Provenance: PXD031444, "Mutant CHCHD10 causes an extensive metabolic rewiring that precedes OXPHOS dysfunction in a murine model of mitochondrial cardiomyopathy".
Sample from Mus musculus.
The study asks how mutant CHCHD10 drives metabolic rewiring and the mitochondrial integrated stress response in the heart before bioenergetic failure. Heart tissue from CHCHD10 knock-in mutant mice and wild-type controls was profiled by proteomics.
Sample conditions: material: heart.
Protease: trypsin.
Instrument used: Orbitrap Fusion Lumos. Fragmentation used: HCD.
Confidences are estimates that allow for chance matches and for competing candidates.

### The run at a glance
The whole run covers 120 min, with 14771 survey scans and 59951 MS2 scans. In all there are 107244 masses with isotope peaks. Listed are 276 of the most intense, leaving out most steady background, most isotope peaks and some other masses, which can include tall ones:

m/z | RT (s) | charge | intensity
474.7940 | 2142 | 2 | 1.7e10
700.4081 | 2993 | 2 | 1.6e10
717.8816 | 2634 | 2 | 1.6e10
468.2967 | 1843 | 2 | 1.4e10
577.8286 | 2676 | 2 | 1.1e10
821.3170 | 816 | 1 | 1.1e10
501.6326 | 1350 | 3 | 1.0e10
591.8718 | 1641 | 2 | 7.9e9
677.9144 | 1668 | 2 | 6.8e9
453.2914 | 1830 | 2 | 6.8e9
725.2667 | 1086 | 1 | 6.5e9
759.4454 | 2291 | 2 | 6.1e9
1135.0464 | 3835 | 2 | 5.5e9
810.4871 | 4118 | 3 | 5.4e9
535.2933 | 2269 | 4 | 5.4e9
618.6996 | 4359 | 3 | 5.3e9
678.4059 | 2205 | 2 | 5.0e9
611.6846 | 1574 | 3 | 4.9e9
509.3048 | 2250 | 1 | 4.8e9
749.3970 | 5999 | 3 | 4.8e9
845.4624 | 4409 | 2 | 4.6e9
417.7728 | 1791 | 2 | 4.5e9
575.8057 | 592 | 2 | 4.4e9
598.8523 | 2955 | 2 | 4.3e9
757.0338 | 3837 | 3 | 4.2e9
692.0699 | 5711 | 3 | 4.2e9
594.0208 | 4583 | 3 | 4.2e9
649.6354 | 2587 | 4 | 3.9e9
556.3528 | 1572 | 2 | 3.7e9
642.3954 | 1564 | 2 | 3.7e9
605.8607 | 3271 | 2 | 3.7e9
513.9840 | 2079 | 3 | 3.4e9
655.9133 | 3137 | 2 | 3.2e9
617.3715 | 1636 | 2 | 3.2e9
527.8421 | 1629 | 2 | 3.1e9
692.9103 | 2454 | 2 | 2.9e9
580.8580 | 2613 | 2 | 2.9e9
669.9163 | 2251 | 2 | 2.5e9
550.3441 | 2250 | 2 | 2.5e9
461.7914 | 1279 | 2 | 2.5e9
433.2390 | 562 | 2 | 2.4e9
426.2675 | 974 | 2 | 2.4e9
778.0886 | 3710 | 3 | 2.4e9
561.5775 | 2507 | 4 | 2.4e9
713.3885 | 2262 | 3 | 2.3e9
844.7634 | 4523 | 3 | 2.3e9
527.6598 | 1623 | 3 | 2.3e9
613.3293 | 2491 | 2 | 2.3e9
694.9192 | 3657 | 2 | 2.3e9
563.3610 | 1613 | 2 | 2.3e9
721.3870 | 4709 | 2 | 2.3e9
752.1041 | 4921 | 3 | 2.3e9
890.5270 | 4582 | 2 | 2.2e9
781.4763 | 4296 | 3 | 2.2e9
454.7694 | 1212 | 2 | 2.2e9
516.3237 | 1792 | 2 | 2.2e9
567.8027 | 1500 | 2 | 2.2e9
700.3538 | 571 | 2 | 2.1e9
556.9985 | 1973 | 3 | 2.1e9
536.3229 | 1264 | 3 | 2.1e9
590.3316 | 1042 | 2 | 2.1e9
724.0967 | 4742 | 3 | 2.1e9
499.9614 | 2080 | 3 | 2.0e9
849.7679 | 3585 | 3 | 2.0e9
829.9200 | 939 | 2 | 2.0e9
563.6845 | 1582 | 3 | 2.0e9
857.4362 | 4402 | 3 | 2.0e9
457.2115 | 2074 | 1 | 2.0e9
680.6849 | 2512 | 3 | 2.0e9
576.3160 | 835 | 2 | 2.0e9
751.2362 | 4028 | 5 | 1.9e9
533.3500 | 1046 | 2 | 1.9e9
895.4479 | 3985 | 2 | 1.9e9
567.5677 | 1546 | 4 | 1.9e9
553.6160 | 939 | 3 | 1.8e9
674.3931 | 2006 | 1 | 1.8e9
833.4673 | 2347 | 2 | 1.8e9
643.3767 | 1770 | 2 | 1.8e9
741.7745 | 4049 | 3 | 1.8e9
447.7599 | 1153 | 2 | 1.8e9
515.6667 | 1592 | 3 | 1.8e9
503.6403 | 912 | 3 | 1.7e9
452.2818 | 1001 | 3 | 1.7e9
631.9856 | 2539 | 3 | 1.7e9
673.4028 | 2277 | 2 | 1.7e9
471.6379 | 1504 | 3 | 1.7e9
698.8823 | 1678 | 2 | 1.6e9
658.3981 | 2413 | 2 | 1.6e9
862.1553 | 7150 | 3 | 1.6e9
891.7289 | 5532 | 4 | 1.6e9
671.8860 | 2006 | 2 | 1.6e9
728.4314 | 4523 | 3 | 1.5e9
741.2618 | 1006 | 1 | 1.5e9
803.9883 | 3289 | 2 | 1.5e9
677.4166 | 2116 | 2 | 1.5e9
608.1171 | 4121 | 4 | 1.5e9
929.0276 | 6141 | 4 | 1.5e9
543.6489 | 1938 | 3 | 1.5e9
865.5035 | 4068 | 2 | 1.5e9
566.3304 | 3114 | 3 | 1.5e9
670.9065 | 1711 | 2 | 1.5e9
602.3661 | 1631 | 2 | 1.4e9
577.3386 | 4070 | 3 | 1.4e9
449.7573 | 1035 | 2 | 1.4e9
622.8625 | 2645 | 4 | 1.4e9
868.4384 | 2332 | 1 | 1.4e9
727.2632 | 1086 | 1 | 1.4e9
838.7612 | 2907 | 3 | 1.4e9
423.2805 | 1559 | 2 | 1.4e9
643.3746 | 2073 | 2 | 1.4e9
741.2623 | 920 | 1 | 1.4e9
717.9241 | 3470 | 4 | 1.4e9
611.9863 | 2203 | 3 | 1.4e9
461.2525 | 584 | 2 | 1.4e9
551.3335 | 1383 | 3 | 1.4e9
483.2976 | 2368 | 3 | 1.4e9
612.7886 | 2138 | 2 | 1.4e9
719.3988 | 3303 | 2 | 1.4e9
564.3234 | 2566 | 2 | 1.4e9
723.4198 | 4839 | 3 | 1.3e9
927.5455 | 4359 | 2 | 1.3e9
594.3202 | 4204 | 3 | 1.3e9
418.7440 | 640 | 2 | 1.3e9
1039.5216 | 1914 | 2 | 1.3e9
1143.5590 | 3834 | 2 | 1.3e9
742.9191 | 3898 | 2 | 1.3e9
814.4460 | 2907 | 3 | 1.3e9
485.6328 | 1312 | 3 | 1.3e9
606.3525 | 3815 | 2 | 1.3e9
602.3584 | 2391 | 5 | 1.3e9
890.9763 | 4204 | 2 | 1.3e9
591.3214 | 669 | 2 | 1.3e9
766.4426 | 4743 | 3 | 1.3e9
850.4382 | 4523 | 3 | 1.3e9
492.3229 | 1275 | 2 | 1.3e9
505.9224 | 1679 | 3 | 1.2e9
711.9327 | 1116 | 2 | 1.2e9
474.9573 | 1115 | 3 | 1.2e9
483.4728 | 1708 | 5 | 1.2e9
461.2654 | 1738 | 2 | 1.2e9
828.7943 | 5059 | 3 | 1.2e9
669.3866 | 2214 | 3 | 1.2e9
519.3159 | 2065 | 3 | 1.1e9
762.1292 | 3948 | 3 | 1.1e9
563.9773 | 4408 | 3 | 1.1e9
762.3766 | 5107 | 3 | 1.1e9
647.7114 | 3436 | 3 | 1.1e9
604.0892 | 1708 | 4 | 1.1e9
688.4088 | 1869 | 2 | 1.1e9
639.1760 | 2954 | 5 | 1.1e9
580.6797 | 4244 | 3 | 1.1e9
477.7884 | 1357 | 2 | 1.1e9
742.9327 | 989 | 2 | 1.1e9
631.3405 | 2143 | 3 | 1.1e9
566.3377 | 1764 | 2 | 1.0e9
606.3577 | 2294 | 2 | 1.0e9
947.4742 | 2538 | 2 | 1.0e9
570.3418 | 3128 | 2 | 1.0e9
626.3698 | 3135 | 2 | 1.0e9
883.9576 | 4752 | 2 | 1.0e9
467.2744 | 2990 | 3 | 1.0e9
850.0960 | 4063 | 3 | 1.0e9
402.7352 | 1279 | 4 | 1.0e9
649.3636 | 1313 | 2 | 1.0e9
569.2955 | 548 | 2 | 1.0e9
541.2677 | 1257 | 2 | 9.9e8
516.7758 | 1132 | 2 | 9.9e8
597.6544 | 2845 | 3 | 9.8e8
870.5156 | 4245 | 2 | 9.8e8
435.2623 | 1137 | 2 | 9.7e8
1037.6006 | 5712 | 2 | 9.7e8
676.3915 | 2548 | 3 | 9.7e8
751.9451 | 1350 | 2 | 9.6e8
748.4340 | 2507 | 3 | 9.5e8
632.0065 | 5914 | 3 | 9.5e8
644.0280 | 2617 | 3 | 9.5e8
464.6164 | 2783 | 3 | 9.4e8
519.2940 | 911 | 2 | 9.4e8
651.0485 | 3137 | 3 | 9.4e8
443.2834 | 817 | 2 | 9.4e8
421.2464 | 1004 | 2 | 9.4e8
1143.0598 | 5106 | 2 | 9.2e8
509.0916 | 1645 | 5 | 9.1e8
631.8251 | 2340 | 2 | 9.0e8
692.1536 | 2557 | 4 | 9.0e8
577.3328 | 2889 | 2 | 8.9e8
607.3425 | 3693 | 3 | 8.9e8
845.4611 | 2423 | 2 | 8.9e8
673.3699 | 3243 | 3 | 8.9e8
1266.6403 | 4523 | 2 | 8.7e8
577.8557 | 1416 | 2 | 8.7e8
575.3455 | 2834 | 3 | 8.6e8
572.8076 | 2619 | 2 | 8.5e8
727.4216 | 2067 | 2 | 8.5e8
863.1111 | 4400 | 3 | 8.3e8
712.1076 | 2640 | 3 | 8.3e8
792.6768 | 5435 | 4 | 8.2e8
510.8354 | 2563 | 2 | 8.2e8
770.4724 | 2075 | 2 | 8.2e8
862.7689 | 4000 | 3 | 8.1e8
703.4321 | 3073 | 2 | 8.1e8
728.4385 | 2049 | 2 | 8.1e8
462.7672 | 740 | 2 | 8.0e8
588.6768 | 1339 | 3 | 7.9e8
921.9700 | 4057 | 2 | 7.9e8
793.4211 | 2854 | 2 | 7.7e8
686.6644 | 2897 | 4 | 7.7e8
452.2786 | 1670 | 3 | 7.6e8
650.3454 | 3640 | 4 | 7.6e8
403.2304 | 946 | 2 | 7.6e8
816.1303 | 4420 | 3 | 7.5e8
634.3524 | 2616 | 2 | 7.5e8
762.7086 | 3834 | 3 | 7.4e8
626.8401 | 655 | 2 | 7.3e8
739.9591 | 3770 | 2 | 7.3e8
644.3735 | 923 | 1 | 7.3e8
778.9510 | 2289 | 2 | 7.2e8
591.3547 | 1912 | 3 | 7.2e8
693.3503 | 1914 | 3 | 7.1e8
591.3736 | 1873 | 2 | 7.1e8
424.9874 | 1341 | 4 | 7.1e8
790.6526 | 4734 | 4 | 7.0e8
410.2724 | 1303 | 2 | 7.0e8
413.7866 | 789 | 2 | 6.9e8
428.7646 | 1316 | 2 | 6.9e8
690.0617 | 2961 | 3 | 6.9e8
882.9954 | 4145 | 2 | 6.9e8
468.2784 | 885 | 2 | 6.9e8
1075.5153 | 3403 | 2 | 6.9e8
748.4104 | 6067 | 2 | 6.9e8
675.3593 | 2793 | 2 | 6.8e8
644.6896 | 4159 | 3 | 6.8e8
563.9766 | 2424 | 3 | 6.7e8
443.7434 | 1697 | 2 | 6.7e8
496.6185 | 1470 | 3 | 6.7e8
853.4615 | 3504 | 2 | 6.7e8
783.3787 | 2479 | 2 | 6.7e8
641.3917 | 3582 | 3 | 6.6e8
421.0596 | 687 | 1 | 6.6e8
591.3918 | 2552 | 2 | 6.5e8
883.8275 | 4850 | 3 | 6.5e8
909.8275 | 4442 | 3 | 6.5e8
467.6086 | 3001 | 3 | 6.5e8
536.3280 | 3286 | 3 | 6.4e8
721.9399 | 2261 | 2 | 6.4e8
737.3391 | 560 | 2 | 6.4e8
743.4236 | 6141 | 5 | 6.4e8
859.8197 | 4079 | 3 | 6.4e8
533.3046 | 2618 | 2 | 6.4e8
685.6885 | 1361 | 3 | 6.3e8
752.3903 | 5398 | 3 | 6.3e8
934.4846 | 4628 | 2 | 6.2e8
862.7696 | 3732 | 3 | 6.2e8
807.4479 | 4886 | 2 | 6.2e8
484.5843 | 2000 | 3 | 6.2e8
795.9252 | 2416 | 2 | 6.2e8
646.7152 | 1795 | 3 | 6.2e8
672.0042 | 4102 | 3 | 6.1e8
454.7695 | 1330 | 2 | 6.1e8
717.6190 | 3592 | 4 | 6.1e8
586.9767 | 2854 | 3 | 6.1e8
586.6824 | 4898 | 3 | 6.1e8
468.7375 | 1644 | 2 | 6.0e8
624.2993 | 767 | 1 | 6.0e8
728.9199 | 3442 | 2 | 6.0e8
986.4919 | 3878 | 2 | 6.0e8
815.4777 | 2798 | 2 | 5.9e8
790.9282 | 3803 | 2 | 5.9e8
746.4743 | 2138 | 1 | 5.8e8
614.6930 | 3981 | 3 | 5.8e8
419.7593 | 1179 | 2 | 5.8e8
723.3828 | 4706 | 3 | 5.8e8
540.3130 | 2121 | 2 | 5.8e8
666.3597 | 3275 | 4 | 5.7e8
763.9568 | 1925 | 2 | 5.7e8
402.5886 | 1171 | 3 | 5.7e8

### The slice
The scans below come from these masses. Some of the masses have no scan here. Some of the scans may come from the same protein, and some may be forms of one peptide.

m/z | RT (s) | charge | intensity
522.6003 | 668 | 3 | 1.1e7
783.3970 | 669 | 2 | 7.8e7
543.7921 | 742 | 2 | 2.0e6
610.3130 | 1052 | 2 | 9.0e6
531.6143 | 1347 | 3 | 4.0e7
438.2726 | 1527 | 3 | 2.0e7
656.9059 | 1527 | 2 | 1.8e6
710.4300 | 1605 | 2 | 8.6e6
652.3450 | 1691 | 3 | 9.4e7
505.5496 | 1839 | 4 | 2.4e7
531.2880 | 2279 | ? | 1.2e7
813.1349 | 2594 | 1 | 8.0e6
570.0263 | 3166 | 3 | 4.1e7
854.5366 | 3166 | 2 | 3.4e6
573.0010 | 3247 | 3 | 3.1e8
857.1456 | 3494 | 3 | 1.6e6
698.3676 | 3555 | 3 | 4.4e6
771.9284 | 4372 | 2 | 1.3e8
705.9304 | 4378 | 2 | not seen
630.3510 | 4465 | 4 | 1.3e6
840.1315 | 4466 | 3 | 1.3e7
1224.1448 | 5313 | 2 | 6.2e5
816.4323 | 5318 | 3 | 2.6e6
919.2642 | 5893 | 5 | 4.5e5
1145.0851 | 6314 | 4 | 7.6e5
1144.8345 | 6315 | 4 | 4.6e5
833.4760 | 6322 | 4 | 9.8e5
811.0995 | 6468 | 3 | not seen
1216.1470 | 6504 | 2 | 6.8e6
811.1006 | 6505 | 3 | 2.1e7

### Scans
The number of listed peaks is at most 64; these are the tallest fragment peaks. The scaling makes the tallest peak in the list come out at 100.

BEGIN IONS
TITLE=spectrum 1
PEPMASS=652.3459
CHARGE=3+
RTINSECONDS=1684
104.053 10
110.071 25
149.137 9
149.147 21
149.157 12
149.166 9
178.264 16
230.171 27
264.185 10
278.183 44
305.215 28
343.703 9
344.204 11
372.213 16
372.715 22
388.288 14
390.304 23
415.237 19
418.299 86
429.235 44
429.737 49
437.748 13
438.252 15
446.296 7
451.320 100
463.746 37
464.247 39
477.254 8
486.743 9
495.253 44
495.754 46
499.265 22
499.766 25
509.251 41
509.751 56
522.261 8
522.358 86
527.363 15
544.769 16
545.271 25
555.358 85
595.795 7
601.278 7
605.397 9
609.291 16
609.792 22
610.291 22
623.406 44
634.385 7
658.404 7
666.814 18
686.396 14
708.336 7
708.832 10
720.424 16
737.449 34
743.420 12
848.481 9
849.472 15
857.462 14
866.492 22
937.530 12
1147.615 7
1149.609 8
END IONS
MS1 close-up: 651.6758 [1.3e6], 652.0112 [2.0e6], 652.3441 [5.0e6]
Peptide: none found
Part of the spectrum fits: (+304.21)-IHMGNC(+57.02)AENTAK(+304.21), charge 3, m/z 652.01; its peaks: y1 451.320, y2 522.358, b2 555.358, y3 623.406, b3 686.396, y4 737.449, b4 743.420, b5 857.462, y5 866.492, y6 937.530

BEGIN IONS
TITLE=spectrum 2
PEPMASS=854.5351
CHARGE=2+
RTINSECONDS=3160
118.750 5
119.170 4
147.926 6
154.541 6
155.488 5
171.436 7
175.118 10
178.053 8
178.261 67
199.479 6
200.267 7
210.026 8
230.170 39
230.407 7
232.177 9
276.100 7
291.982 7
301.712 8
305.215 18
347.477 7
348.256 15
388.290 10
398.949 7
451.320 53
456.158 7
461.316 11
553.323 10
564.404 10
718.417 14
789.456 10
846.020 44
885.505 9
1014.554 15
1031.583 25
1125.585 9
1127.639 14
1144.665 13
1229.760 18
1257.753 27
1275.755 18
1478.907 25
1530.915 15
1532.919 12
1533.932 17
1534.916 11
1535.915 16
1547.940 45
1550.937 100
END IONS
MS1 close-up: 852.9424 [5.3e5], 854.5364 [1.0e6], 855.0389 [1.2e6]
Peptide: (+304.21)-RQEALELIK(+304.21) (confidence 99%)
Source protein: Complement C3 (C3, P01027)
Explained peaks:
451.320 y1 +K(+304.21)
564.404 y2 +I
461.316 b1 +(+304.21)-R
718.417 b3 +QE
789.456 b4 +A
1031.583 b6 +LE
1144.665 b7 +L
1257.753 b8 +I
885.505 b5-NH3
1014.554 b6-NH3
1127.639 b7-NH3
1229.760 a8
846.020 parent-NH3^2
305.215 intact tag

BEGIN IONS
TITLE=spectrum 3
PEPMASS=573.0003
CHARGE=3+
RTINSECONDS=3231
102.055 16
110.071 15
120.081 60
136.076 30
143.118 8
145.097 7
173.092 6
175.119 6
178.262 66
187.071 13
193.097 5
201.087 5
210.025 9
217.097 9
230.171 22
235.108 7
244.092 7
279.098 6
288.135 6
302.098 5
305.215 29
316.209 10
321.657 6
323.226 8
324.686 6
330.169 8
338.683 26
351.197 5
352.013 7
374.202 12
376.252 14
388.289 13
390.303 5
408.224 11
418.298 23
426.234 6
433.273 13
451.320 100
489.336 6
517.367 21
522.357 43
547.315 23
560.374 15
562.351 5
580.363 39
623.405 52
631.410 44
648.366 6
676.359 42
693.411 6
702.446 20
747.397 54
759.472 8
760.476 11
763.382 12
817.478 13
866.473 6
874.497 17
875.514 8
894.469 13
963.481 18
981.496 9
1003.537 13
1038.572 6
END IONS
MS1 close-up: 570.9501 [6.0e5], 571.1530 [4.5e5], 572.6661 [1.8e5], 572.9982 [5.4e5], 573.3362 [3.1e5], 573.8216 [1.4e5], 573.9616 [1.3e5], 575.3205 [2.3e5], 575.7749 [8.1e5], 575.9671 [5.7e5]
Peptide: (+304.21)-QNEAFSLTAK(+304.21) (confidence 99%)
Source protein: Complement C3 (C3, P01027)
Explained peaks:
451.320 y1 +K(+304.21)
522.357 y2 +A
623.405 y3 +T
433.273 b1 +(+304.21)-Q
547.315 b2 +N
676.359 b3 +E
747.397 b4 +A
894.469 b5 +F
981.496 b6 +S
963.481 b6-H2O
648.366 a3
866.473 a5
102.055 Imm-E
120.081 Imm-F
305.215 intact tag
Further peaks fit a co-eluting peptide: (+304.21)-ALAAAGYDVEK(+304.21), charge 3, m/z 572.67; its peaks: b2 489.336, b3 560.374, y2 580.363, b4 631.410, b5 702.446, b6 759.472

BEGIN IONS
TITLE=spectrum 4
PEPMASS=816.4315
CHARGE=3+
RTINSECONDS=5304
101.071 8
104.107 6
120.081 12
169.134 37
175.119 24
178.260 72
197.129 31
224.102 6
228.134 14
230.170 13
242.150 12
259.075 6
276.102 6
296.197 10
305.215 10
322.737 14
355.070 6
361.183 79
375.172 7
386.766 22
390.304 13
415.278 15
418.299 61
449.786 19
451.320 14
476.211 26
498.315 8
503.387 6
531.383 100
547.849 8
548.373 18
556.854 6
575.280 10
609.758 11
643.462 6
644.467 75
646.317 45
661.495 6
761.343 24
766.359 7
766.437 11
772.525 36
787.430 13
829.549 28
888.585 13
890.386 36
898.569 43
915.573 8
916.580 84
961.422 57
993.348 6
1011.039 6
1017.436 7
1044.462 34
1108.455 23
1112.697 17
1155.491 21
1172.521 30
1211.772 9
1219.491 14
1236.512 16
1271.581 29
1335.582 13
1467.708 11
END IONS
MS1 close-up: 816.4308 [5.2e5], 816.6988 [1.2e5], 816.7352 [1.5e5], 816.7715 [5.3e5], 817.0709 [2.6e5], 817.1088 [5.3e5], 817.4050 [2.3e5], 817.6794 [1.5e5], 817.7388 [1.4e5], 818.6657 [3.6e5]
Peptide: (+304.21)-IILQGSPVVQM(+15.99)AEDAVDGER (confidence 99%)
Source protein: Complement C3 (C3, P01027)
Explained peaks:
175.119 y1 +R
361.183 y3 +GE
476.211 y4 +D
575.280 y5 +V
646.317 y6 +A
761.343 y7 +D
890.386 y8 +E
961.422 y9 +A
1108.455 y10 +M(+15.99)
1236.512 y11 +Q
1335.582 y12 +V
766.359 y14^2 +PV
418.299 b1 +(+304.21)-I
531.383 b2 +I
644.467 b3 +L
772.525 b4 +Q
829.549 b5 +G
916.580 b6 +S
1112.697 b8 +PV
1211.772 b9 +V
1044.462 y10-CH4SO
1172.521 y11-CH4SO
1219.491 y11-NH3
609.758 y11-H2O^2
1271.581 y12-CH4SO
1467.708 y14-CH4SO
898.569 b6-H2O
390.304 a1
503.387 a2
888.585 a6
169.134 internal PV-CO
197.129 internal PV
228.134 internal VQ
242.150 internal LQ
276.102 internal QM(+15.99)
296.197 internal PVV
375.172 internal VQM(+15.99)
101.071 Imm-Q
305.215 intact tag

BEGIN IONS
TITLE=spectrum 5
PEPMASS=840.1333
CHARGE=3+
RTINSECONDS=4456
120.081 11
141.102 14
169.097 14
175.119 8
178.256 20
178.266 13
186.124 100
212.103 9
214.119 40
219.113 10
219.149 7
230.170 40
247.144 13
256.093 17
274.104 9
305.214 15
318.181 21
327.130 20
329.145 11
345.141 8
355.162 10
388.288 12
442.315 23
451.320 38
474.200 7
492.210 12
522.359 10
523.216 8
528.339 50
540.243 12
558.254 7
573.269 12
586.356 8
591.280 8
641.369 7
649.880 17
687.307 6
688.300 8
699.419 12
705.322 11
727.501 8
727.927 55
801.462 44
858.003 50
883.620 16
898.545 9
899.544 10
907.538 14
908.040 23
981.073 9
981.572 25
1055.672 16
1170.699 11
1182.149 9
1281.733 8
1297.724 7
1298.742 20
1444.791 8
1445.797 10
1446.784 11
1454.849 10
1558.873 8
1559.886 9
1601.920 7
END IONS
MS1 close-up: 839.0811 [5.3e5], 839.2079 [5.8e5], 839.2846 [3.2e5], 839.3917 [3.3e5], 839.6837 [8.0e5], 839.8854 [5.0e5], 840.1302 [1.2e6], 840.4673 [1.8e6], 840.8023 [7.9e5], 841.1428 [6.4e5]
Peptide: NVDGTAFVIFGVQDGDK(+304.21)K(+304.21) (confidence 99%)
Source protein: Complement C3 (C3, P01027)
Explained peaks:
451.320 y1 +K(+304.21)
883.620 y2 +K(+304.21)
442.315 y2^2
1055.672 y4 +GD
528.339 y4^2
1170.699 y5 +D
649.880 y6^2 +Q
699.419 y7^2 +V
1454.849 y8 +G
727.927 y8^2
1601.920 y9 +F
801.462 y9^2
858.003 y10^2 +I
907.538 y11^2 +V
981.073 y12^2 +F
214.119 b2 +NV
329.145 b3 +D
558.254 b6 +GTA
705.322 b7 +F
1281.733 y6-NH3
641.369 y6-NH3^2
540.243 b6-H2O
687.307 b7-H2O
688.300 b7-NH3
186.124 a2
219.113 internal AF
219.149 internal FV-CO
247.144 internal FV
256.093 internal DGT-H2O
274.104 internal DGT
318.181 internal AFV
345.141 internal DGTA
120.081 Imm-F
305.214 intact tag
908.040 y11^2 isotope

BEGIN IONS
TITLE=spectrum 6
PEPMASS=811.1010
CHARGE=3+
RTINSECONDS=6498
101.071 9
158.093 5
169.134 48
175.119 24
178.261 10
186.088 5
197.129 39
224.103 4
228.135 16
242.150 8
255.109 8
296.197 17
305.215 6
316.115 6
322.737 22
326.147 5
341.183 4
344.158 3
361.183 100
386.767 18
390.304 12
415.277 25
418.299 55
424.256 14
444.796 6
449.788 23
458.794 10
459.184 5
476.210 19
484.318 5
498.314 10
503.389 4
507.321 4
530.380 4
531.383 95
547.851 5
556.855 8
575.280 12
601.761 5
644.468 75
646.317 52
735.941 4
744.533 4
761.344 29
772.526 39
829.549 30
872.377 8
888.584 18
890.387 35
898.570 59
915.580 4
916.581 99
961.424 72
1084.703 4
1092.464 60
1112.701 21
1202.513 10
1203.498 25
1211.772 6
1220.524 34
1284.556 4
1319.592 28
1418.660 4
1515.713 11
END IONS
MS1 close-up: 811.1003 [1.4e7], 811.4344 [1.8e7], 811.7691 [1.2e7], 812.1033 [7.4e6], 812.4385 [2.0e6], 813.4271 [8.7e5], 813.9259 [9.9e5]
Compared with scan 4, this peptide measures about 15.99 Da lighter. Recurring here: that scan's y1, y3, y4, y5, y6, y7, y8 and y9. Shifted by that mass: scan 4's y10 to 1092.464, y11 to 1220.524, y12 to 1319.592.
Peptide: (+304.21)-IILQGSPVVQMAEDAVDGER (confidence 99%)
Source protein: Complement C3 (C3, P01027)
Explained peaks:
175.119 y1 +R
361.183 y3 +GE
476.210 y4 +D
575.280 y5 +V
646.317 y6 +A
761.344 y7 +D
890.387 y8 +E
961.424 y9 +A
1092.464 y10 +M
1220.524 y11 +Q
1319.592 y12 +V
1418.660 y13 +V
1515.713 y14 +P
418.299 b1 +(+304.21)-I
531.383 b2 +I
644.468 b3 +L
772.526 b4 +Q
829.549 b5 +G
916.581 b6 +S
1112.701 b8 +PV
1211.772 b9 +V
158.093 y1-NH3
344.158 y3-NH3
459.184 y4-NH3
872.377 y8-H2O
1202.513 y11-H2O
1203.498 y11-NH3
601.761 y11-H2O^2
898.570 b6-H2O
390.304 a1
503.389 a2
744.533 a4
888.584 a6
1084.703 a8
169.134 internal PV-CO
186.088 internal QG
197.129 internal PV
228.135 internal VQ
242.150 internal LQ
296.197 internal PVV
316.115 internal AED
341.183 internal GSPV
424.256 internal PVVQ
101.071 Imm-Q
305.215 intact tag

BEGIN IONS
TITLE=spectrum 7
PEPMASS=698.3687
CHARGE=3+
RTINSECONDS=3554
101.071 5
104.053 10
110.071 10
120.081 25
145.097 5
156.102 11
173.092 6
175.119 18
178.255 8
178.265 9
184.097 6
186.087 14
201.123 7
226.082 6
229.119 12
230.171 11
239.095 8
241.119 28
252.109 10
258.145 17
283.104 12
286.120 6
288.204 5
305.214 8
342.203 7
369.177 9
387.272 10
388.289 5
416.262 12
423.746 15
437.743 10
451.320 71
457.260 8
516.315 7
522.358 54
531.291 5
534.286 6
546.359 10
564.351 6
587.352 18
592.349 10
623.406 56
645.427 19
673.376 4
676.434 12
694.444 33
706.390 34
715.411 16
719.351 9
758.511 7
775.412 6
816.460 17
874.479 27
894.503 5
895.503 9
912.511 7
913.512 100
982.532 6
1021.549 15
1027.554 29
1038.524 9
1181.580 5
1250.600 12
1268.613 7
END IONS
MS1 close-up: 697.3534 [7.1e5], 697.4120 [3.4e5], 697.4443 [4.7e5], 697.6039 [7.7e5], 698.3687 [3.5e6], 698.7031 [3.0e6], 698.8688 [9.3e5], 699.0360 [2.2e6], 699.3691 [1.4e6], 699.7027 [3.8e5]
Peptide: VELLHNPAFC(+57.02)SMATAK(+304.21) (confidence 99%)
Source protein: Complement C3 (C3, P01027)
Explained peaks:
451.320 y1 +K(+304.21)
522.358 y2 +A
623.406 y3 +T
694.444 y4 +A
912.511 y6 +SM
229.119 b2 +VE
342.203 b3 +L
592.349 b5 +LH
706.390 b6 +N
874.479 b8 +PA
437.743 b8^2
1021.549 b9 +F
1181.580 b10 +C(+57.02)
1268.613 b11 +S
676.434 y4-H2O
894.503 y6-H2O
1250.600 b11-H2O
201.123 a2
564.351 a5
145.097 internal AT-CO
173.092 internal AT
252.109 internal HN
104.053 Imm-M
110.071 Imm-H
120.081 Imm-F
305.214 intact tag

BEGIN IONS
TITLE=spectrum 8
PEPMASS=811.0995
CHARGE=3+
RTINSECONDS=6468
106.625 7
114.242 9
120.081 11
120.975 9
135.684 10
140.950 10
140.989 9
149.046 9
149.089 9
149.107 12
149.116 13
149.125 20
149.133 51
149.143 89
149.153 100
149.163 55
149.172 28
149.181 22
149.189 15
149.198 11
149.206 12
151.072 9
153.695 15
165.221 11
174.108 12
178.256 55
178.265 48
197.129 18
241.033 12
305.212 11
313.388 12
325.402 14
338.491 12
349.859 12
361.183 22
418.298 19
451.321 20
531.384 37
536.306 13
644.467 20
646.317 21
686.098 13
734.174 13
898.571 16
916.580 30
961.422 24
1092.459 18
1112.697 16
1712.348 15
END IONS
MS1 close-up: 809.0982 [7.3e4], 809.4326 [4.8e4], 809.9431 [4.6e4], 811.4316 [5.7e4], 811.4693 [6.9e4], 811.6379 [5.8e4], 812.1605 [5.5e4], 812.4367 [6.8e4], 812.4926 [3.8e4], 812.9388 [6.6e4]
Same precursor as scan 6. The peaks in common include that scan's b2, b3, b6, b8, y3, y6, y9 and y10.
Peptide: (+304.21)-IILQGSPVVQMAEDAVDGER (confidence 90%)
Source protein: Complement C3 (C3, P01027)
Explained peaks:
361.183 y3 +GER
646.317 y6 +AVD
961.422 y9 +AED
1092.459 y10 +M
418.298 b1 +(+304.21)-I
531.384 b2 +I
644.467 b3 +L
916.580 b6 +QGS
1112.697 b8 +PV
898.571 b6-H2O
305.212 intact tag

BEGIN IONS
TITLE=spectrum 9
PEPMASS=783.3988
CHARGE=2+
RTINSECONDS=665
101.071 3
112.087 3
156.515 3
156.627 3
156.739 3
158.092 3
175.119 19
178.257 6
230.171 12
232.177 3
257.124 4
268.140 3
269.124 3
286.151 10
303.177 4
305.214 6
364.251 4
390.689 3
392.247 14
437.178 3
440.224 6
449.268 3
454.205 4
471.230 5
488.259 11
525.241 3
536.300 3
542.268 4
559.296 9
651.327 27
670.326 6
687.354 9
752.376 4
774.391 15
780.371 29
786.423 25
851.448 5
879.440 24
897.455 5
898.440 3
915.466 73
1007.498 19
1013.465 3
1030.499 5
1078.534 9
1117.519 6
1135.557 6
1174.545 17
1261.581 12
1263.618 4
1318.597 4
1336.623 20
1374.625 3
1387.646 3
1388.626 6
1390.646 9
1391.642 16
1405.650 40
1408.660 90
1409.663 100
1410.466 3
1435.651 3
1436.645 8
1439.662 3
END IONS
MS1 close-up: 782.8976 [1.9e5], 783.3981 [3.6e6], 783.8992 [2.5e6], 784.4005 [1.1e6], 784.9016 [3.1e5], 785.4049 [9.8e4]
Peptide: (+304.21)-SGSDEVQAGQQR (confidence 99%)
Source protein: Complement C3 (C3, P01027)
Explained peaks:
175.119 y1 +R
303.177 y2 +Q
488.259 y4 +GQ
559.296 y5 +A
687.354 y6 +Q
786.423 y7 +V
915.466 y8 +E
1030.499 y9 +D
1117.519 y10 +S
1174.545 y11 +G
392.247 b1 +(+304.21)-S
449.268 b2 +G
536.300 b3 +S
651.327 b4 +D
780.371 b5 +E
879.440 b6 +V
1007.498 b7 +Q
1078.534 b8 +A
1135.557 b9 +G
1263.618 b10 +Q
158.092 y1-NH3
286.151 y2-NH3
471.230 y4-NH3
542.268 y5-NH3
670.326 y6-NH3
897.455 y8-H2O
898.440 y8-NH3
1013.465 y9-NH3
364.251 a1
752.376 a5
851.448 a6
774.391 parent-H2O^2
257.124 internal QQ
101.071 Imm-Q
112.087 Imm-R-NH3
305.214 intact tag

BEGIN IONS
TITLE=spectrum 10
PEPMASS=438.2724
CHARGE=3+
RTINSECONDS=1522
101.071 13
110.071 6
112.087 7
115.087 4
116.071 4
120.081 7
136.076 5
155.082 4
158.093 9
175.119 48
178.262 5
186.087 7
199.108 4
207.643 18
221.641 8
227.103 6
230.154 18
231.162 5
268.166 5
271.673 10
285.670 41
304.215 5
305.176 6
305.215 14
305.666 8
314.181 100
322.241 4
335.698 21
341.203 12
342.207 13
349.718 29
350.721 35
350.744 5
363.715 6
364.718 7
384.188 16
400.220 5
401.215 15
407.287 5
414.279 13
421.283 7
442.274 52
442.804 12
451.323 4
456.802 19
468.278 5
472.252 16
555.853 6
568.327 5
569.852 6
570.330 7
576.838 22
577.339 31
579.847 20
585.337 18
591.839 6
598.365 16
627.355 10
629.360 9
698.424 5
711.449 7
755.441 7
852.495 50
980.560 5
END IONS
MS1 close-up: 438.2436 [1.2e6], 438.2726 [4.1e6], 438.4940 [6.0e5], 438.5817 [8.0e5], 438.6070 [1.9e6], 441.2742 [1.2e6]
Peptide: (+304.21)-RPGLLAPER (confidence 99%)
Source protein: non-specific serine/threonine protein kinase (Obscn, E9QQ96)
Explained peaks:
175.119 y1 +R
401.215 y3 +PE
472.252 y4 +A
585.337 y5 +L
698.424 y6 +L
349.718 y6^2
755.441 y7 +G
852.495 y8 +P
231.162 b1^2 +(+304.21)-R
421.283 b5^2
456.802 b6^2 +A
569.852 b8^2 +PE
158.093 y1-NH3
384.188 y3-NH3
341.203 y6-NH3^2
598.365 b3-NH3
711.449 b4-NH3
268.166 internal PGL
112.087 Imm-R-NH3
305.215 intact tag

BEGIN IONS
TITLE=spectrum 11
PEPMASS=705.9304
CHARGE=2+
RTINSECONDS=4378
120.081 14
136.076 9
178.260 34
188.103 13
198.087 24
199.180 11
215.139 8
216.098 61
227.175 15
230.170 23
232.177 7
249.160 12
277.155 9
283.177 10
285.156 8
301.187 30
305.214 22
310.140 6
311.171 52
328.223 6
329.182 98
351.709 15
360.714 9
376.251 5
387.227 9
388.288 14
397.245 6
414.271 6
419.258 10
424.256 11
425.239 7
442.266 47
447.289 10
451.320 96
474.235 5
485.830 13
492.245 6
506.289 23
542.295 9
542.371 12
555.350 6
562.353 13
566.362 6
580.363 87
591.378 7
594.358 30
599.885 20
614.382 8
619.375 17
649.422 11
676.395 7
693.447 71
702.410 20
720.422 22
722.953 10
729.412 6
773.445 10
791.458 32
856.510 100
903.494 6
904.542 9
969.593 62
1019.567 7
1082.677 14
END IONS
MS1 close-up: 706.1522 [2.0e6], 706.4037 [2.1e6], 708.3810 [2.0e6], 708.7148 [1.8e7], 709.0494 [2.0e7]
Peptide: NTLIIYLEK(+304.21) (confidence 99%)
Source protein: Complement C3 (C3, P01027)
Explained peaks:
451.320 y1 +K(+304.21)
580.363 y2 +E
693.447 y3 +L
856.510 y4 +Y
969.593 y5 +I
1082.677 y6 +I
216.098 b2 +NT
329.182 b3 +L
442.266 b4 +I
555.350 b5 +I
562.353 y2-H2O
198.087 b2-H2O
311.171 b3-H2O
424.256 b4-H2O
425.239 b4-NH3
188.103 a2
301.187 a3
414.271 a4
199.180 internal LI-CO
215.139 internal TL
227.175 internal LI
249.160 internal IY-CO
277.155 internal IY
328.223 internal TLI
136.076 Imm-Y
305.214 intact tag

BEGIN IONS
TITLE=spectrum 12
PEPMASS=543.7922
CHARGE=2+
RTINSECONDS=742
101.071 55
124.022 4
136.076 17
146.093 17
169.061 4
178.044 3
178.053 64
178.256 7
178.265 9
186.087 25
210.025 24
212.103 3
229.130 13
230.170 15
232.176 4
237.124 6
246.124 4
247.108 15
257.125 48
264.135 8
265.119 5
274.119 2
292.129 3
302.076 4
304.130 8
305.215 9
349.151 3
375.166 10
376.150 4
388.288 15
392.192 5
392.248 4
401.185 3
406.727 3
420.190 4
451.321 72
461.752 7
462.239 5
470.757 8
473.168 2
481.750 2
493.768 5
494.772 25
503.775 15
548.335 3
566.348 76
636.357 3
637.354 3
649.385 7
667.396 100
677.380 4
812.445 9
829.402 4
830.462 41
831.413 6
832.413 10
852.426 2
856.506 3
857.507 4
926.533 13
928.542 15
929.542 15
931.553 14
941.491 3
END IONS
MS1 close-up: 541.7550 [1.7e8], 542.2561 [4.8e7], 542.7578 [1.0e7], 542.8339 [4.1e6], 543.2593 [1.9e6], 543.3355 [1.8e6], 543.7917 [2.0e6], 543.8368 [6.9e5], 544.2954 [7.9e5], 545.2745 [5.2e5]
Peptide: AGQYTDK(+304.21) (confidence 90%)
Source protein: Complement C3 (C3, P01027)
Explained peaks:
451.321 y1 +K(+304.21)
566.348 y2 +D
667.396 y3 +T
830.462 y4 +Y
257.125 b3 +AGQ
420.190 b4 +Y
548.335 y2-H2O
649.385 y3-H2O
812.445 y4-H2O
406.727 y4-H2O^2
941.491 y5-NH3
470.757 y5-H2O^2
101.071 a2
229.130 a3
392.192 a4
186.087 internal GQ
237.124 internal YT-CO
247.108 internal YT-H2O
264.135 internal QY-CO
265.119 internal YT
292.129 internal QY
349.151 internal GQY
136.076 Imm-Y
305.215 intact tag

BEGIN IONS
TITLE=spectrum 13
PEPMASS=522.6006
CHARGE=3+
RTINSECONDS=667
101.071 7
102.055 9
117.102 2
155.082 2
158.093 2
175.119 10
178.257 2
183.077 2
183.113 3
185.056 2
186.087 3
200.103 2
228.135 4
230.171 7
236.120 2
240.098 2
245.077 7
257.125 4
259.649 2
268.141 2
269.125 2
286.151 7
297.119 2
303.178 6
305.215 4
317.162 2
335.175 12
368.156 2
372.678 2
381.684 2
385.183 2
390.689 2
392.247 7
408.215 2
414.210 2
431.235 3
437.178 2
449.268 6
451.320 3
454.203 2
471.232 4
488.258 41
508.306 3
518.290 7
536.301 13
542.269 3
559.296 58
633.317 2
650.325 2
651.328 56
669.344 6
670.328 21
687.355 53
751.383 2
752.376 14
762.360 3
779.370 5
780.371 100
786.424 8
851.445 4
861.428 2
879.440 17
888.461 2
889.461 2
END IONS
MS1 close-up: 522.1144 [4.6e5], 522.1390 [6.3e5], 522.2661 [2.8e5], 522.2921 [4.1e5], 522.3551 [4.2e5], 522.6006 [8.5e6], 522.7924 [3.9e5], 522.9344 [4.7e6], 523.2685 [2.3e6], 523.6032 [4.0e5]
Same neutral mass as scan 9, in a different charge state and at about the same time. Recurring here: scan 9's b5, b6, y1, y2, y4, y5, y6 and y7.
Peptide: (+304.21)-SGSDEVQAGQQR (confidence 99%)
Source protein: Complement C3 (C3, P01027)
Explained peaks:
175.119 y1 +R
303.178 y2 +Q
431.235 y3 +Q
488.258 y4 +G
559.296 y5 +A
687.355 y6 +Q
786.424 y7 +V
392.247 b1 +(+304.21)-S
449.268 b2 +G
536.301 b3 +S
651.328 b4 +D
780.371 b5 +E
879.440 b6 +V
158.093 y1-NH3
286.151 y2-NH3
414.210 y3-NH3
471.232 y4-NH3
236.120 y4-NH3^2
542.269 y5-NH3
670.328 y6-NH3
518.290 b3-H2O
633.317 b4-H2O
762.360 b5-H2O
861.428 b6-H2O
508.306 a3
752.376 a5
851.445 a6
186.087 internal GQ
200.103 internal QA
228.135 internal VQ
245.077 internal DE
257.125 internal QQ
385.183 internal QAGQ
101.071 Imm-Q
102.055 Imm-E
305.215 intact tag

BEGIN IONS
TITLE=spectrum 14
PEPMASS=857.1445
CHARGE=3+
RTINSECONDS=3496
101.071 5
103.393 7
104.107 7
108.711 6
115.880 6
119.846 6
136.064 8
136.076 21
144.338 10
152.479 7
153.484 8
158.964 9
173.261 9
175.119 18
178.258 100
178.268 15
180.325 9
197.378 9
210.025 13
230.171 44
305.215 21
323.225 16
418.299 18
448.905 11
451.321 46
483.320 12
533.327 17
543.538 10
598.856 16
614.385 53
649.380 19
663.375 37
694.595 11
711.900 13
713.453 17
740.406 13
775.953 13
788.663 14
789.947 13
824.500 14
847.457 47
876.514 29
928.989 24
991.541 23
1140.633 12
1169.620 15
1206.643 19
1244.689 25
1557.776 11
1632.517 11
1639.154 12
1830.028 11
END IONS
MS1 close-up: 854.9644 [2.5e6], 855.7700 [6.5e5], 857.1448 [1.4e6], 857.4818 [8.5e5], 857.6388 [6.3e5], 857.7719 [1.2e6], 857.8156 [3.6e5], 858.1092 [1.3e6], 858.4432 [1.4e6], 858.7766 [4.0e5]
Peptide: (+304.21)-LDK(+304.21)AC(+57.02)EPGVDYVYK(+304.21) (confidence 99%)
Source protein: Complement C3 (C3, P01027)
Explained peaks:
451.321 y1 +K(+304.21)
614.385 y2 +Y
713.453 y3 +V
876.514 y4 +Y
991.541 y5 +D
1244.689 y8 +PGV
418.299 b1 +(+304.21)-L
533.327 b2 +D
483.320 b3^2 +K(+304.21)
598.856 b5^2 +AC(+57.02)
663.375 b6^2 +E
711.900 b7^2 +P
740.406 b8^2 +G
789.947 b9^2 +V
847.457 b10^2 +D
928.989 b11^2 +Y
136.076 Imm-Y
305.215 intact tag

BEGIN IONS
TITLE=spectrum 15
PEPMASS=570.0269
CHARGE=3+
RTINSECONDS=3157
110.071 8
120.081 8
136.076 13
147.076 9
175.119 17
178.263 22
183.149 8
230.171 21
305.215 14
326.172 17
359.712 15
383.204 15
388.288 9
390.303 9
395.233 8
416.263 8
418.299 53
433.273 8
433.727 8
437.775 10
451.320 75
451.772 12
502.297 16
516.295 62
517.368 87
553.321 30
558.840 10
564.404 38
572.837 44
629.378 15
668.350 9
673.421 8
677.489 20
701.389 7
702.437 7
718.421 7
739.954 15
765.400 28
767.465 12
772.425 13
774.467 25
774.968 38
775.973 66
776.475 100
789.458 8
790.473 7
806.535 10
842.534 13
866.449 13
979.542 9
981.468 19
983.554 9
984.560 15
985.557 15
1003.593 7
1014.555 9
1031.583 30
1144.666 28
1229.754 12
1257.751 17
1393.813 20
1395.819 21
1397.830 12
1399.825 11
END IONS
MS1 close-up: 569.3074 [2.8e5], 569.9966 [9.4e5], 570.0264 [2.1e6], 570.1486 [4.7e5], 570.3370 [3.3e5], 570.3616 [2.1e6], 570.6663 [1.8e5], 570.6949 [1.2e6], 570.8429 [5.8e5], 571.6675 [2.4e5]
The same neutral mass as scan 2, at another charge and at about the same time. Shared peaks include that scan's b3, b4, b6, b7, b8, y1 and y2.
Peptide: (+304.21)-RQEALELIK(+304.21) (confidence 99%)
Source protein: Complement C3 (C3, P01027)
Explained peaks:
451.320 y1 +K(+304.21)
564.404 y2 +I
677.489 y3 +L
806.535 y4 +E
718.421 b3 +(+304.21)-RQE
359.712 b3^2
789.458 b4 +A
395.233 b4^2
451.772 b5^2 +L
1031.583 b6 +E
516.295 b6^2
1144.666 b7 +L
572.837 b7^2
1257.751 b8 +I
629.378 b8^2
1229.754 y8-H2O
701.389 b3-NH3
772.425 b4-NH3
1014.555 b6-NH3
1003.593 a6
305.215 intact tag
Further peaks fit a co-eluting peptide: (+304.21)-LVPIDTPDHLQR, charge 3, m/z 570.00; its peaks: y1 175.119, y3 416.263, b2 517.368, y4 553.321, y5 668.350, y6 765.400, b5 842.534, y7 866.449

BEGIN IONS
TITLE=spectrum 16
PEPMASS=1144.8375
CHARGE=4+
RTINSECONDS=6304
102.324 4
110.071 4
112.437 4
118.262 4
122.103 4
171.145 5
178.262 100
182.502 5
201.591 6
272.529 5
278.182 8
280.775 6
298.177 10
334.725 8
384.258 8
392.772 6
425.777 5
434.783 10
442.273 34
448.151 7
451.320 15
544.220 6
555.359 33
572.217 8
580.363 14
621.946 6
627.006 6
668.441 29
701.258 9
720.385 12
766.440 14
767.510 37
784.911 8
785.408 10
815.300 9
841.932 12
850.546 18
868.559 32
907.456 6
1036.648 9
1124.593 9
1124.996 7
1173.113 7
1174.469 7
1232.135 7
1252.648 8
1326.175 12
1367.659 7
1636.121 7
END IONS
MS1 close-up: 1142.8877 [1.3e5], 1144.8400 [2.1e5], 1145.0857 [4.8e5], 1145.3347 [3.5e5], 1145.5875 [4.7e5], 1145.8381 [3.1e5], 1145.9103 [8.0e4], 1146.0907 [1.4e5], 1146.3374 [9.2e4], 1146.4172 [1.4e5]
Peptide: (+304.21)-HLIVTPAGC(+57.02)GEQ(+0.98)NMIGMTPTVIAVHYLDQTEQWEK(+304.21) (confidence 60%); alternatively (+304.21)-HLIVTPAGC(+57.02)GEQN(+0.98)MIGMTPTVIAVHYLDQTEQWEK(+304.21) (confidence 30%)
Source protein: Complement C3 (C3, P01027)
Explained peaks, assuming the first:
451.320 y1 +K(+304.21)
580.363 y2 +E
766.440 y3 +W
1124.593 y6 +TEQ
1252.648 y7 +Q
442.273 b1 +(+304.21)-H
555.359 b2 +L
278.182 b2^2
668.441 b3 +I
334.725 b3^2
767.510 b4 +V
384.258 b4^2
868.559 b5 +T
434.783 b5^2
1036.648 b7 +PA
720.385 b11^2
784.911 b12^2 +Q(+0.98)
841.932 b13^2 +N
907.456 b14^2 +M
850.546 b5-H2O
425.777 b5-H2O^2
298.177 internal VTP
572.217 internal PAGC(+57.02)GE
110.071 Imm-H
785.408 b12^2 isotope

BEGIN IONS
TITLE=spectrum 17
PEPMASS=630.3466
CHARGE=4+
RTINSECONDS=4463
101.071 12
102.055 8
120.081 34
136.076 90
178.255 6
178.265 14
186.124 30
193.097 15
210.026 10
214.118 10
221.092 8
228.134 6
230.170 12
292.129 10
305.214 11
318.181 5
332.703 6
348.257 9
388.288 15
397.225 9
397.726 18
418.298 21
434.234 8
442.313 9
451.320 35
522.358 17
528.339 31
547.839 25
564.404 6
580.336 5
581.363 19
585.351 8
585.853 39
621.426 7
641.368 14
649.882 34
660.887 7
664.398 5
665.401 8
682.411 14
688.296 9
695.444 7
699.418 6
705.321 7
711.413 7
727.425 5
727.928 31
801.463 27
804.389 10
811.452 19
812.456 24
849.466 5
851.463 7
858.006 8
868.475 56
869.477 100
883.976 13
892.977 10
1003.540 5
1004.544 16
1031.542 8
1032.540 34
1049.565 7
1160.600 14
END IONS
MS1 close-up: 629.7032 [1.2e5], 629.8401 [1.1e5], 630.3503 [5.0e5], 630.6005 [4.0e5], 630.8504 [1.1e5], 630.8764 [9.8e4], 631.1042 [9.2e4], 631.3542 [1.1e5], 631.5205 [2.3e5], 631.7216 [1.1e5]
The same neutral mass as scan 5, at another charge and at about the same time. Recurring here: that scan's y1, y2^2, y4^2, y6^2, y7^2, y8^2, y9^2 and y10^2.
Peptide: NVDGTAFVIFGVQDGDK(+304.21)K(+304.21) (confidence 90%)
Source protein: Complement C3 (C3, P01027)
Explained peaks:
451.320 y1 +K(+304.21)
442.313 y2^2 +K(+304.21)
528.339 y4^2 +GD
585.853 y5^2 +D
649.882 y6^2 +Q
699.418 y7^2 +V
727.928 y8^2 +G
801.463 y9^2 +F
858.006 y10^2 +I
214.118 b2 +NV
705.321 b7
804.389 b8 +V
641.368 y6-NH3^2
688.296 b7-NH3
186.124 a2
318.181 internal AFV
101.071 Imm-Q
120.081 Imm-F
305.214 intact tag

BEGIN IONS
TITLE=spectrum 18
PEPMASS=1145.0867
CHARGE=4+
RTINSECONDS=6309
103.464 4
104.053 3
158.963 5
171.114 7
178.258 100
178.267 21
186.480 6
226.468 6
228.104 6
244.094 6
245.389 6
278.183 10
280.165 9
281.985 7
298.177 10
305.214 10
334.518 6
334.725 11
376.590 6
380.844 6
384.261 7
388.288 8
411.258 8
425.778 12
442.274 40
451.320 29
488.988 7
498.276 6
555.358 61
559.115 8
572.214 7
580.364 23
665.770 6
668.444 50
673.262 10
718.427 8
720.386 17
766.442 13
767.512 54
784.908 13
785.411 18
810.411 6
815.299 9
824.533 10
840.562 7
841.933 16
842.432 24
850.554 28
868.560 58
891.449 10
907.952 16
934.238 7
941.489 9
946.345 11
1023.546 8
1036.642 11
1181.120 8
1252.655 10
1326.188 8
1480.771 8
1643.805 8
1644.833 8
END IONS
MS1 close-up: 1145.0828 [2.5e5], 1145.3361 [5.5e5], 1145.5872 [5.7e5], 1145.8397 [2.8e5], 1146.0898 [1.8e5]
Peptide: (+304.21)-HLIVTPAGC(+57.02)GEQ(+0.98)NMIGMTPTVIAVHYLDQTEQWEK(+304.21) with an M+1 precursor (confidence 75%); alternatively (+304.21)-HLIVTPAGC(+57.02)GEQN(+0.98)MIGMTPTVIAVHYLDQTEQWEK(+304.21) with an M+1 precursor (confidence 15%)
Source protein: Complement C3 (C3, P01027)
Explained peaks, assuming the first:
451.320 y1 +K(+304.21)
580.364 y2 +E
766.442 y3 +W
1023.546 y5 +EQ
1252.655 y7 +QT
1480.771 y9 +LD
1181.120 y17^2
442.274 b1 +(+304.21)-H
555.358 b2 +L
278.183 b2^2
668.444 b3 +I
334.725 b3^2
767.512 b4 +V
384.261 b4^2
868.560 b5 +T
1036.642 b7 +PA
720.386 b11^2
784.908 b12^2 +Q(+0.98)
841.933 b13^2 +N
850.554 b5-H2O
425.778 b5-H2O^2
840.562 a5
171.114 internal IG
244.094 internal Q(+0.98)N
280.165 internal VTP-H2O
298.177 internal VTP
411.258 internal IVTP
572.214 internal PAGC(+57.02)GE
104.053 Imm-M
305.214 intact tag
785.411 b12^2 isotope
842.432 b13^2 isotope

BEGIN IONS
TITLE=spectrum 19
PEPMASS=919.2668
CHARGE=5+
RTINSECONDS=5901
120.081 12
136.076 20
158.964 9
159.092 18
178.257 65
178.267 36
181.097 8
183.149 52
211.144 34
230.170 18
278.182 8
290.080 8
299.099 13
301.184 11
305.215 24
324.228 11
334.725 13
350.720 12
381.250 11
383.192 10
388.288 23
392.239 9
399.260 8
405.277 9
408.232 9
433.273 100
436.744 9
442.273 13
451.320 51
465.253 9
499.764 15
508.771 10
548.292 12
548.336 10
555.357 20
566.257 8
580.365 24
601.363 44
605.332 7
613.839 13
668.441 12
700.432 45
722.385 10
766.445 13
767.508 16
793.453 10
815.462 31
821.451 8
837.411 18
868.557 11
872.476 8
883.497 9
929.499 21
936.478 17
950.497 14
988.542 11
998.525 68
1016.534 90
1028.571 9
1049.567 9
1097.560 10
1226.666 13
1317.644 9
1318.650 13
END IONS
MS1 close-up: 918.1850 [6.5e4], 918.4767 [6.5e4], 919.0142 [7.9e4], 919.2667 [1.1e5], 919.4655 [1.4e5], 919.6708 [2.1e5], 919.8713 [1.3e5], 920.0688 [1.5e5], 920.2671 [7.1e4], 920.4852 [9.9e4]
Peptide: (+304.21)-HLIVTPAGC(+57.02)GEQN(+0.98)M(+15.99)IGMTPTVIAVHYLDQTEQWEK(+304.21) (confidence 25%); alternatively (+304.21)-HLIVTPAGC(+57.02)GEQNM(+15.99)IGMTPTVIAVHYLDQTEQ(+0.98)WEK(+304.21) (confidence 5%); alternatively (+304.21)-HLIVTPAGC(+57.02)GEQNM(+15.99)IGMTPTVIAVHYLDQTEQWEK(+304.21) with an M+1 precursor (confidence 5%); alternatively (+304.21)-HLIVTPAGC(+57.02)GEQ(+0.98)NM(+15.99)IGMTPTVIAVHYLDQTEQWEK(+304.21) (confidence 5%)
Source protein: Complement C3 (C3, P01027), if the peptide is right
Explained peaks, assuming the first:
451.320 y1 +K(+304.21)
580.365 y2 +E
766.445 y3 +W
442.273 b1 +(+304.21)-H
555.357 b2 +L
278.182 b2^2
668.441 b3 +I
334.725 b3^2
767.508 b4 +V
868.557 b5 +T
136.076 Imm-Y
159.092 Imm-W
305.215 intact tag

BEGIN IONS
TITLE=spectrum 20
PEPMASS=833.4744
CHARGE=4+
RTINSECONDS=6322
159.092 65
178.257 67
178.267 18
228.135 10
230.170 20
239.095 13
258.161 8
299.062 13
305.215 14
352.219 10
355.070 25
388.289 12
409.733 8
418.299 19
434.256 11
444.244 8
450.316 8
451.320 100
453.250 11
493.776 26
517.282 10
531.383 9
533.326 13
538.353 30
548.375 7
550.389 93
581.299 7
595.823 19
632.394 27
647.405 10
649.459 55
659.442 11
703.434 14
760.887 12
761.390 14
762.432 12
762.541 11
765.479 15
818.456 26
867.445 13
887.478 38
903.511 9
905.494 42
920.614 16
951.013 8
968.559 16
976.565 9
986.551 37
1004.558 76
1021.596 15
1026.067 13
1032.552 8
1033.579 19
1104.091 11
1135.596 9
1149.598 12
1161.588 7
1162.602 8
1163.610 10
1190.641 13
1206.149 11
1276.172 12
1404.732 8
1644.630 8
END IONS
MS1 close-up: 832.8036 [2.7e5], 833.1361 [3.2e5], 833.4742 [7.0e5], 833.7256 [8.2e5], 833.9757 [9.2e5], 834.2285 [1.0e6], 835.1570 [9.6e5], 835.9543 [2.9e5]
Peptide: (+304.21)-EVVADSVWVDVK(+304.21)DSC(+57.02)IGTLVVK(+304.21) (confidence 99%)
Source protein: Complement C3 (C3, P01027)
Explained peaks:
451.320 y1 +K(+304.21)
550.389 y2 +V
649.459 y3 +V
762.541 y4 +L
920.614 y6 +GT
1021.596 y13^2
434.256 b1 +(+304.21)-E
533.326 b2 +V
632.394 b3 +V
703.434 b4 +A
818.456 b5 +D
905.494 b6 +S
1004.558 b7 +V
1190.641 b8 +W
1404.732 b10 +VD
968.559 b12^2 +VK(+304.21)
1026.067 b13^2 +D
1149.598 b15^2 +SC(+57.02)
1206.149 b16^2 +I
887.478 b6-H2O
986.551 b7-H2O
1276.172 b18-H2O^2
976.565 a7
647.405 internal DVK(+304.21)
762.432 internal DVK(+304.21)D
159.092 Imm-W
305.215 intact tag

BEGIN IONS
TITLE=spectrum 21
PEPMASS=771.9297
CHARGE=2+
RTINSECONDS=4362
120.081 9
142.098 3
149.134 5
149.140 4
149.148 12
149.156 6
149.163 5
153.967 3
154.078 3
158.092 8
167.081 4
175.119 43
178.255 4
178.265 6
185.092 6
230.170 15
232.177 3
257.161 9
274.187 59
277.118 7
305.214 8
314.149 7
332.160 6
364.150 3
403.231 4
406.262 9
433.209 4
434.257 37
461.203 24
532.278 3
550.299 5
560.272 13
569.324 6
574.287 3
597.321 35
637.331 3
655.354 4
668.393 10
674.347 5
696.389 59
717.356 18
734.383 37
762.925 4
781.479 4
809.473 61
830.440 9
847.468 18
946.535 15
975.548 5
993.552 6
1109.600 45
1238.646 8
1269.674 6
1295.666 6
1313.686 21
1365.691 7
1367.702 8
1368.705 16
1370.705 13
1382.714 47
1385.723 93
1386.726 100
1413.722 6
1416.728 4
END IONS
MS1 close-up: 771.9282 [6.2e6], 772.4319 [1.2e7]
Peptide: (+304.21)-EYVLPSFEVR (confidence 99%)
Source protein: Complement C3 (C3, P01027)
Explained peaks:
175.119 y1 +R
274.187 y2 +V
403.231 y3 +E
550.299 y4 +F
637.331 y5 +S
734.383 y6 +P
847.468 y7 +L
946.535 y8 +V
1109.600 y9 +Y
434.257 b1 +(+304.21)-E
597.321 b2 +Y
696.389 b3 +V
809.473 b4 +L
993.552 b6 +PS
1269.674 b8 +FE
158.092 y1-NH3
257.161 y2-NH3
717.356 y6-NH3
830.440 y7-NH3
975.548 b6-H2O
406.262 a1
569.324 a2
668.393 a3
781.479 a4
762.925 parent-H2O^2
167.081 internal PS-H2O
185.092 internal PS
277.118 internal FE
314.149 internal PSF-H2O
332.160 internal PSF
364.150 internal SFE
461.203 internal PSFE
560.272 internal PSFEV
120.081 Imm-F
305.214 intact tag

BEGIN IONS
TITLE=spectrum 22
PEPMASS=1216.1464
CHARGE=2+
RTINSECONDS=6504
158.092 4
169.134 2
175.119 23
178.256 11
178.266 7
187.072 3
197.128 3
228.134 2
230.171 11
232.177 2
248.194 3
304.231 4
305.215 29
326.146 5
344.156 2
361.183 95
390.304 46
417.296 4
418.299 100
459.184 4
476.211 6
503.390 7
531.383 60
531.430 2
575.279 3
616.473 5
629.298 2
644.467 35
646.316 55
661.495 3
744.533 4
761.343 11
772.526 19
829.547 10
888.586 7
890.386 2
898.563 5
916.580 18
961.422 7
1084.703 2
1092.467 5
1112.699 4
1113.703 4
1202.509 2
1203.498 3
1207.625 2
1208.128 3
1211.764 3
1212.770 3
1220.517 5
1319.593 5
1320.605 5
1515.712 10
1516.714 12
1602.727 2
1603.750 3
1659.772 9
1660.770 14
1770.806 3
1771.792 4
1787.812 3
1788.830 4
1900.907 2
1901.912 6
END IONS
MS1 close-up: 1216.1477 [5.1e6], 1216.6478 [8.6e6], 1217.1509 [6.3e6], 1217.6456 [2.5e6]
Same neutral mass as scan 8, in a different charge state. Shared peaks include scan 8's b2, b3, b6, b8, y3, y6, y9 and y10.
Peptide: (+304.21)-IILQGSPVVQMAEDAVDGER (confidence 99%)
Source protein: Complement C3 (C3, P01027)
Explained peaks:
175.119 y1 +R
361.183 y3 +GE
476.211 y4 +D
575.279 y5 +V
646.316 y6 +A
761.343 y7 +D
890.386 y8 +E
961.422 y9 +A
1092.467 y10 +M
1220.517 y11 +Q
1319.593 y12 +V
1515.712 y14 +PV
1659.772 y16 +GS
1787.812 y17 +Q
1900.907 y18 +L
418.299 b1 +(+304.21)-I
531.383 b2 +I
644.467 b3 +L
772.526 b4 +Q
829.547 b5 +G
916.580 b6 +S
1112.699 b8 +PV
1211.764 b9 +V
158.092 y1-NH3
344.156 y3-NH3
459.184 y4-NH3
1202.509 y11-H2O
1203.498 y11-NH3
1770.806 y17-NH3
898.563 b6-H2O
390.304 a1
503.390 a2
616.473 a3
744.533 a4
888.586 a6
1084.703 a8
1207.625 parent-NH3^2
169.134 internal PV-CO
187.072 internal DA
197.128 internal PV
228.134 internal VQ
305.215 intact tag
1113.703 b8 isotope
1208.128 parent-NH3^2 isotope
1212.770 b9 isotope
1320.605 y12 isotope
1516.714 y14 isotope
1660.770 y16 isotope
1788.830 y17 isotope

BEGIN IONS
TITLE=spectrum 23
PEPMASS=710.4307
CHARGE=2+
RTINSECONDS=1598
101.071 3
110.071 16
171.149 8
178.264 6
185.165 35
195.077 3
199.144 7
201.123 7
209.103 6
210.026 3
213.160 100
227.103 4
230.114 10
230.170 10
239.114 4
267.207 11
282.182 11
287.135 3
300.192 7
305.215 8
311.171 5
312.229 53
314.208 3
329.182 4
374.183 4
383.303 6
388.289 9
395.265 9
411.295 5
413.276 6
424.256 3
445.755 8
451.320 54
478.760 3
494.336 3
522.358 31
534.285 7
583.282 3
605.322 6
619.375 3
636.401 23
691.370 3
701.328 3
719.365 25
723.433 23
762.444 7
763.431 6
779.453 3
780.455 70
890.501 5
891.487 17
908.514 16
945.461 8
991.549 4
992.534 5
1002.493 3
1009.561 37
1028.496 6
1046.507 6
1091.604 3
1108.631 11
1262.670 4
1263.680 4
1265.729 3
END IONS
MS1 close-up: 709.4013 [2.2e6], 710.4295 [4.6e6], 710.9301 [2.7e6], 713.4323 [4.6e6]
Peptide: VLVVTQGSNAK(+304.21) (confidence 99%)
Source protein: Complement C3 (C3, P01027)
Explained peaks:
451.320 y1 +K(+304.21)
522.358 y2 +A
636.401 y3 +N
723.433 y4 +S
780.455 y5 +G
908.514 y6 +Q
1009.561 y7 +T
1108.631 y8 +V
213.160 b2 +VL
312.229 b3 +V
411.295 b4 +V
619.375 y3-NH3
762.444 y5-H2O
763.431 y5-NH3
890.501 y6-H2O
891.487 y6-NH3
445.755 y6-H2O^2
991.549 y7-H2O
992.534 y7-NH3
1091.604 y8-NH3
494.336 b5-H2O
185.165 a2
383.303 a4
171.149 internal VV-CO
199.144 internal VV
201.123 internal VT
230.114 internal TQ
282.182 internal VVT-H2O
287.135 internal TQG
300.192 internal VVT
311.171 internal VTQ-H2O
329.182 internal VTQ
413.276 internal LVVT
101.071 Imm-Q
305.215 intact tag

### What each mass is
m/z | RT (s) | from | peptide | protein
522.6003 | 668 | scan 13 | (+304.21)-SGSDEVQAGQQR | C3
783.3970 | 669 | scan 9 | (+304.21)-SGSDEVQAGQQR | C3
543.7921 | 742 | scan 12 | AGQYTDK(+304.21) | C3
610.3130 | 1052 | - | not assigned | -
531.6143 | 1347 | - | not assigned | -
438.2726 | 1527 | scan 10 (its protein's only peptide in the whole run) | (+304.21)-RPGLLAPER | Obscn (rests on one peptide)
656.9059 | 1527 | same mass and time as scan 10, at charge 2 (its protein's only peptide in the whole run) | (+304.21)-RPGLLAPER | Obscn (rests on one peptide)
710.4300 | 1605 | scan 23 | VLVVTQGSNAK(+304.21) | C3
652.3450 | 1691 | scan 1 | not assigned | -
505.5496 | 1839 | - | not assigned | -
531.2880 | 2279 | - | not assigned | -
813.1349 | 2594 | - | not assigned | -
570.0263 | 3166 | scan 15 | (+304.21)-RQEALELIK(+304.21) | C3
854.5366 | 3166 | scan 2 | (+304.21)-RQEALELIK(+304.21) | C3
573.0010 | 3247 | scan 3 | (+304.21)-QNEAFSLTAK(+304.21) | C3
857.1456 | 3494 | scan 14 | (+304.21)-LDK(+304.21)AC(+57.02)EPGVDYVYK(+304.21) | C3
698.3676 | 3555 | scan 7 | VELLHNPAFC(+57.02)SMATAK(+304.21) | C3
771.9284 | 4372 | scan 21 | (+304.21)-EYVLPSFEVR | C3
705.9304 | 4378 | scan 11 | NTLIIYLEK(+304.21) | C3
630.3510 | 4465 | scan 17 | NVDGTAFVIFGVQDGDK(+304.21)K(+304.21) | C3
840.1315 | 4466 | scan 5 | NVDGTAFVIFGVQDGDK(+304.21)K(+304.21) | C3
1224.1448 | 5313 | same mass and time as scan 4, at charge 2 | (+304.21)-IILQGSPVVQM(+15.99)AEDAVDGER | C3
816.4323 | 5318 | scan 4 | (+304.21)-IILQGSPVVQM(+15.99)AEDAVDGER | C3
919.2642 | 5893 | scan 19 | (+304.21)-HLIVTPAGC(+57.02)GEQN(+0.98)M(+15.99)IGMTPTVIAVHYLDQTEQWEK(+304.21) (only a guess) | C3, if the peptide is right
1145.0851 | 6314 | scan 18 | (+304.21)-HLIVTPAGC(+57.02)GEQ(+0.98)NMIGMTPTVIAVHYLDQTEQWEK(+304.21) with an M+1 precursor (uncertain) | C3
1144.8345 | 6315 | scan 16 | (+304.21)-HLIVTPAGC(+57.02)GEQ(+0.98)NMIGMTPTVIAVHYLDQTEQWEK(+304.21) (site uncertain) | C3
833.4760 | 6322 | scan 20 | (+304.21)-EVVADSVWVDVK(+304.21)DSC(+57.02)IGTLVVK(+304.21) | C3
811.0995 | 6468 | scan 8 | (+304.21)-IILQGSPVVQMAEDAVDGER | C3
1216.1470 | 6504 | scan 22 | (+304.21)-IILQGSPVVQMAEDAVDGER | C3
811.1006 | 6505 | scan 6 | (+304.21)-IILQGSPVVQMAEDAVDGER | C3

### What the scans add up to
- Scans 2, 3, 4, 5, 6, 7, 8, 9, 11, 12, 13, 14, 15, 16, 17, 18, 20, 21, 22 and 23: 13 peptides of Complement C3 (C3, P01027). These scans cover residues 227-236, 265-282, 388-398, 545-566, 682-688, 864-879, 980-999, 1002-1036, 1042-1050, 1326-1335, 1442-1450, 1533-1546 and 1571-1582 of its 1663 residues. Scan 19 may belong here too.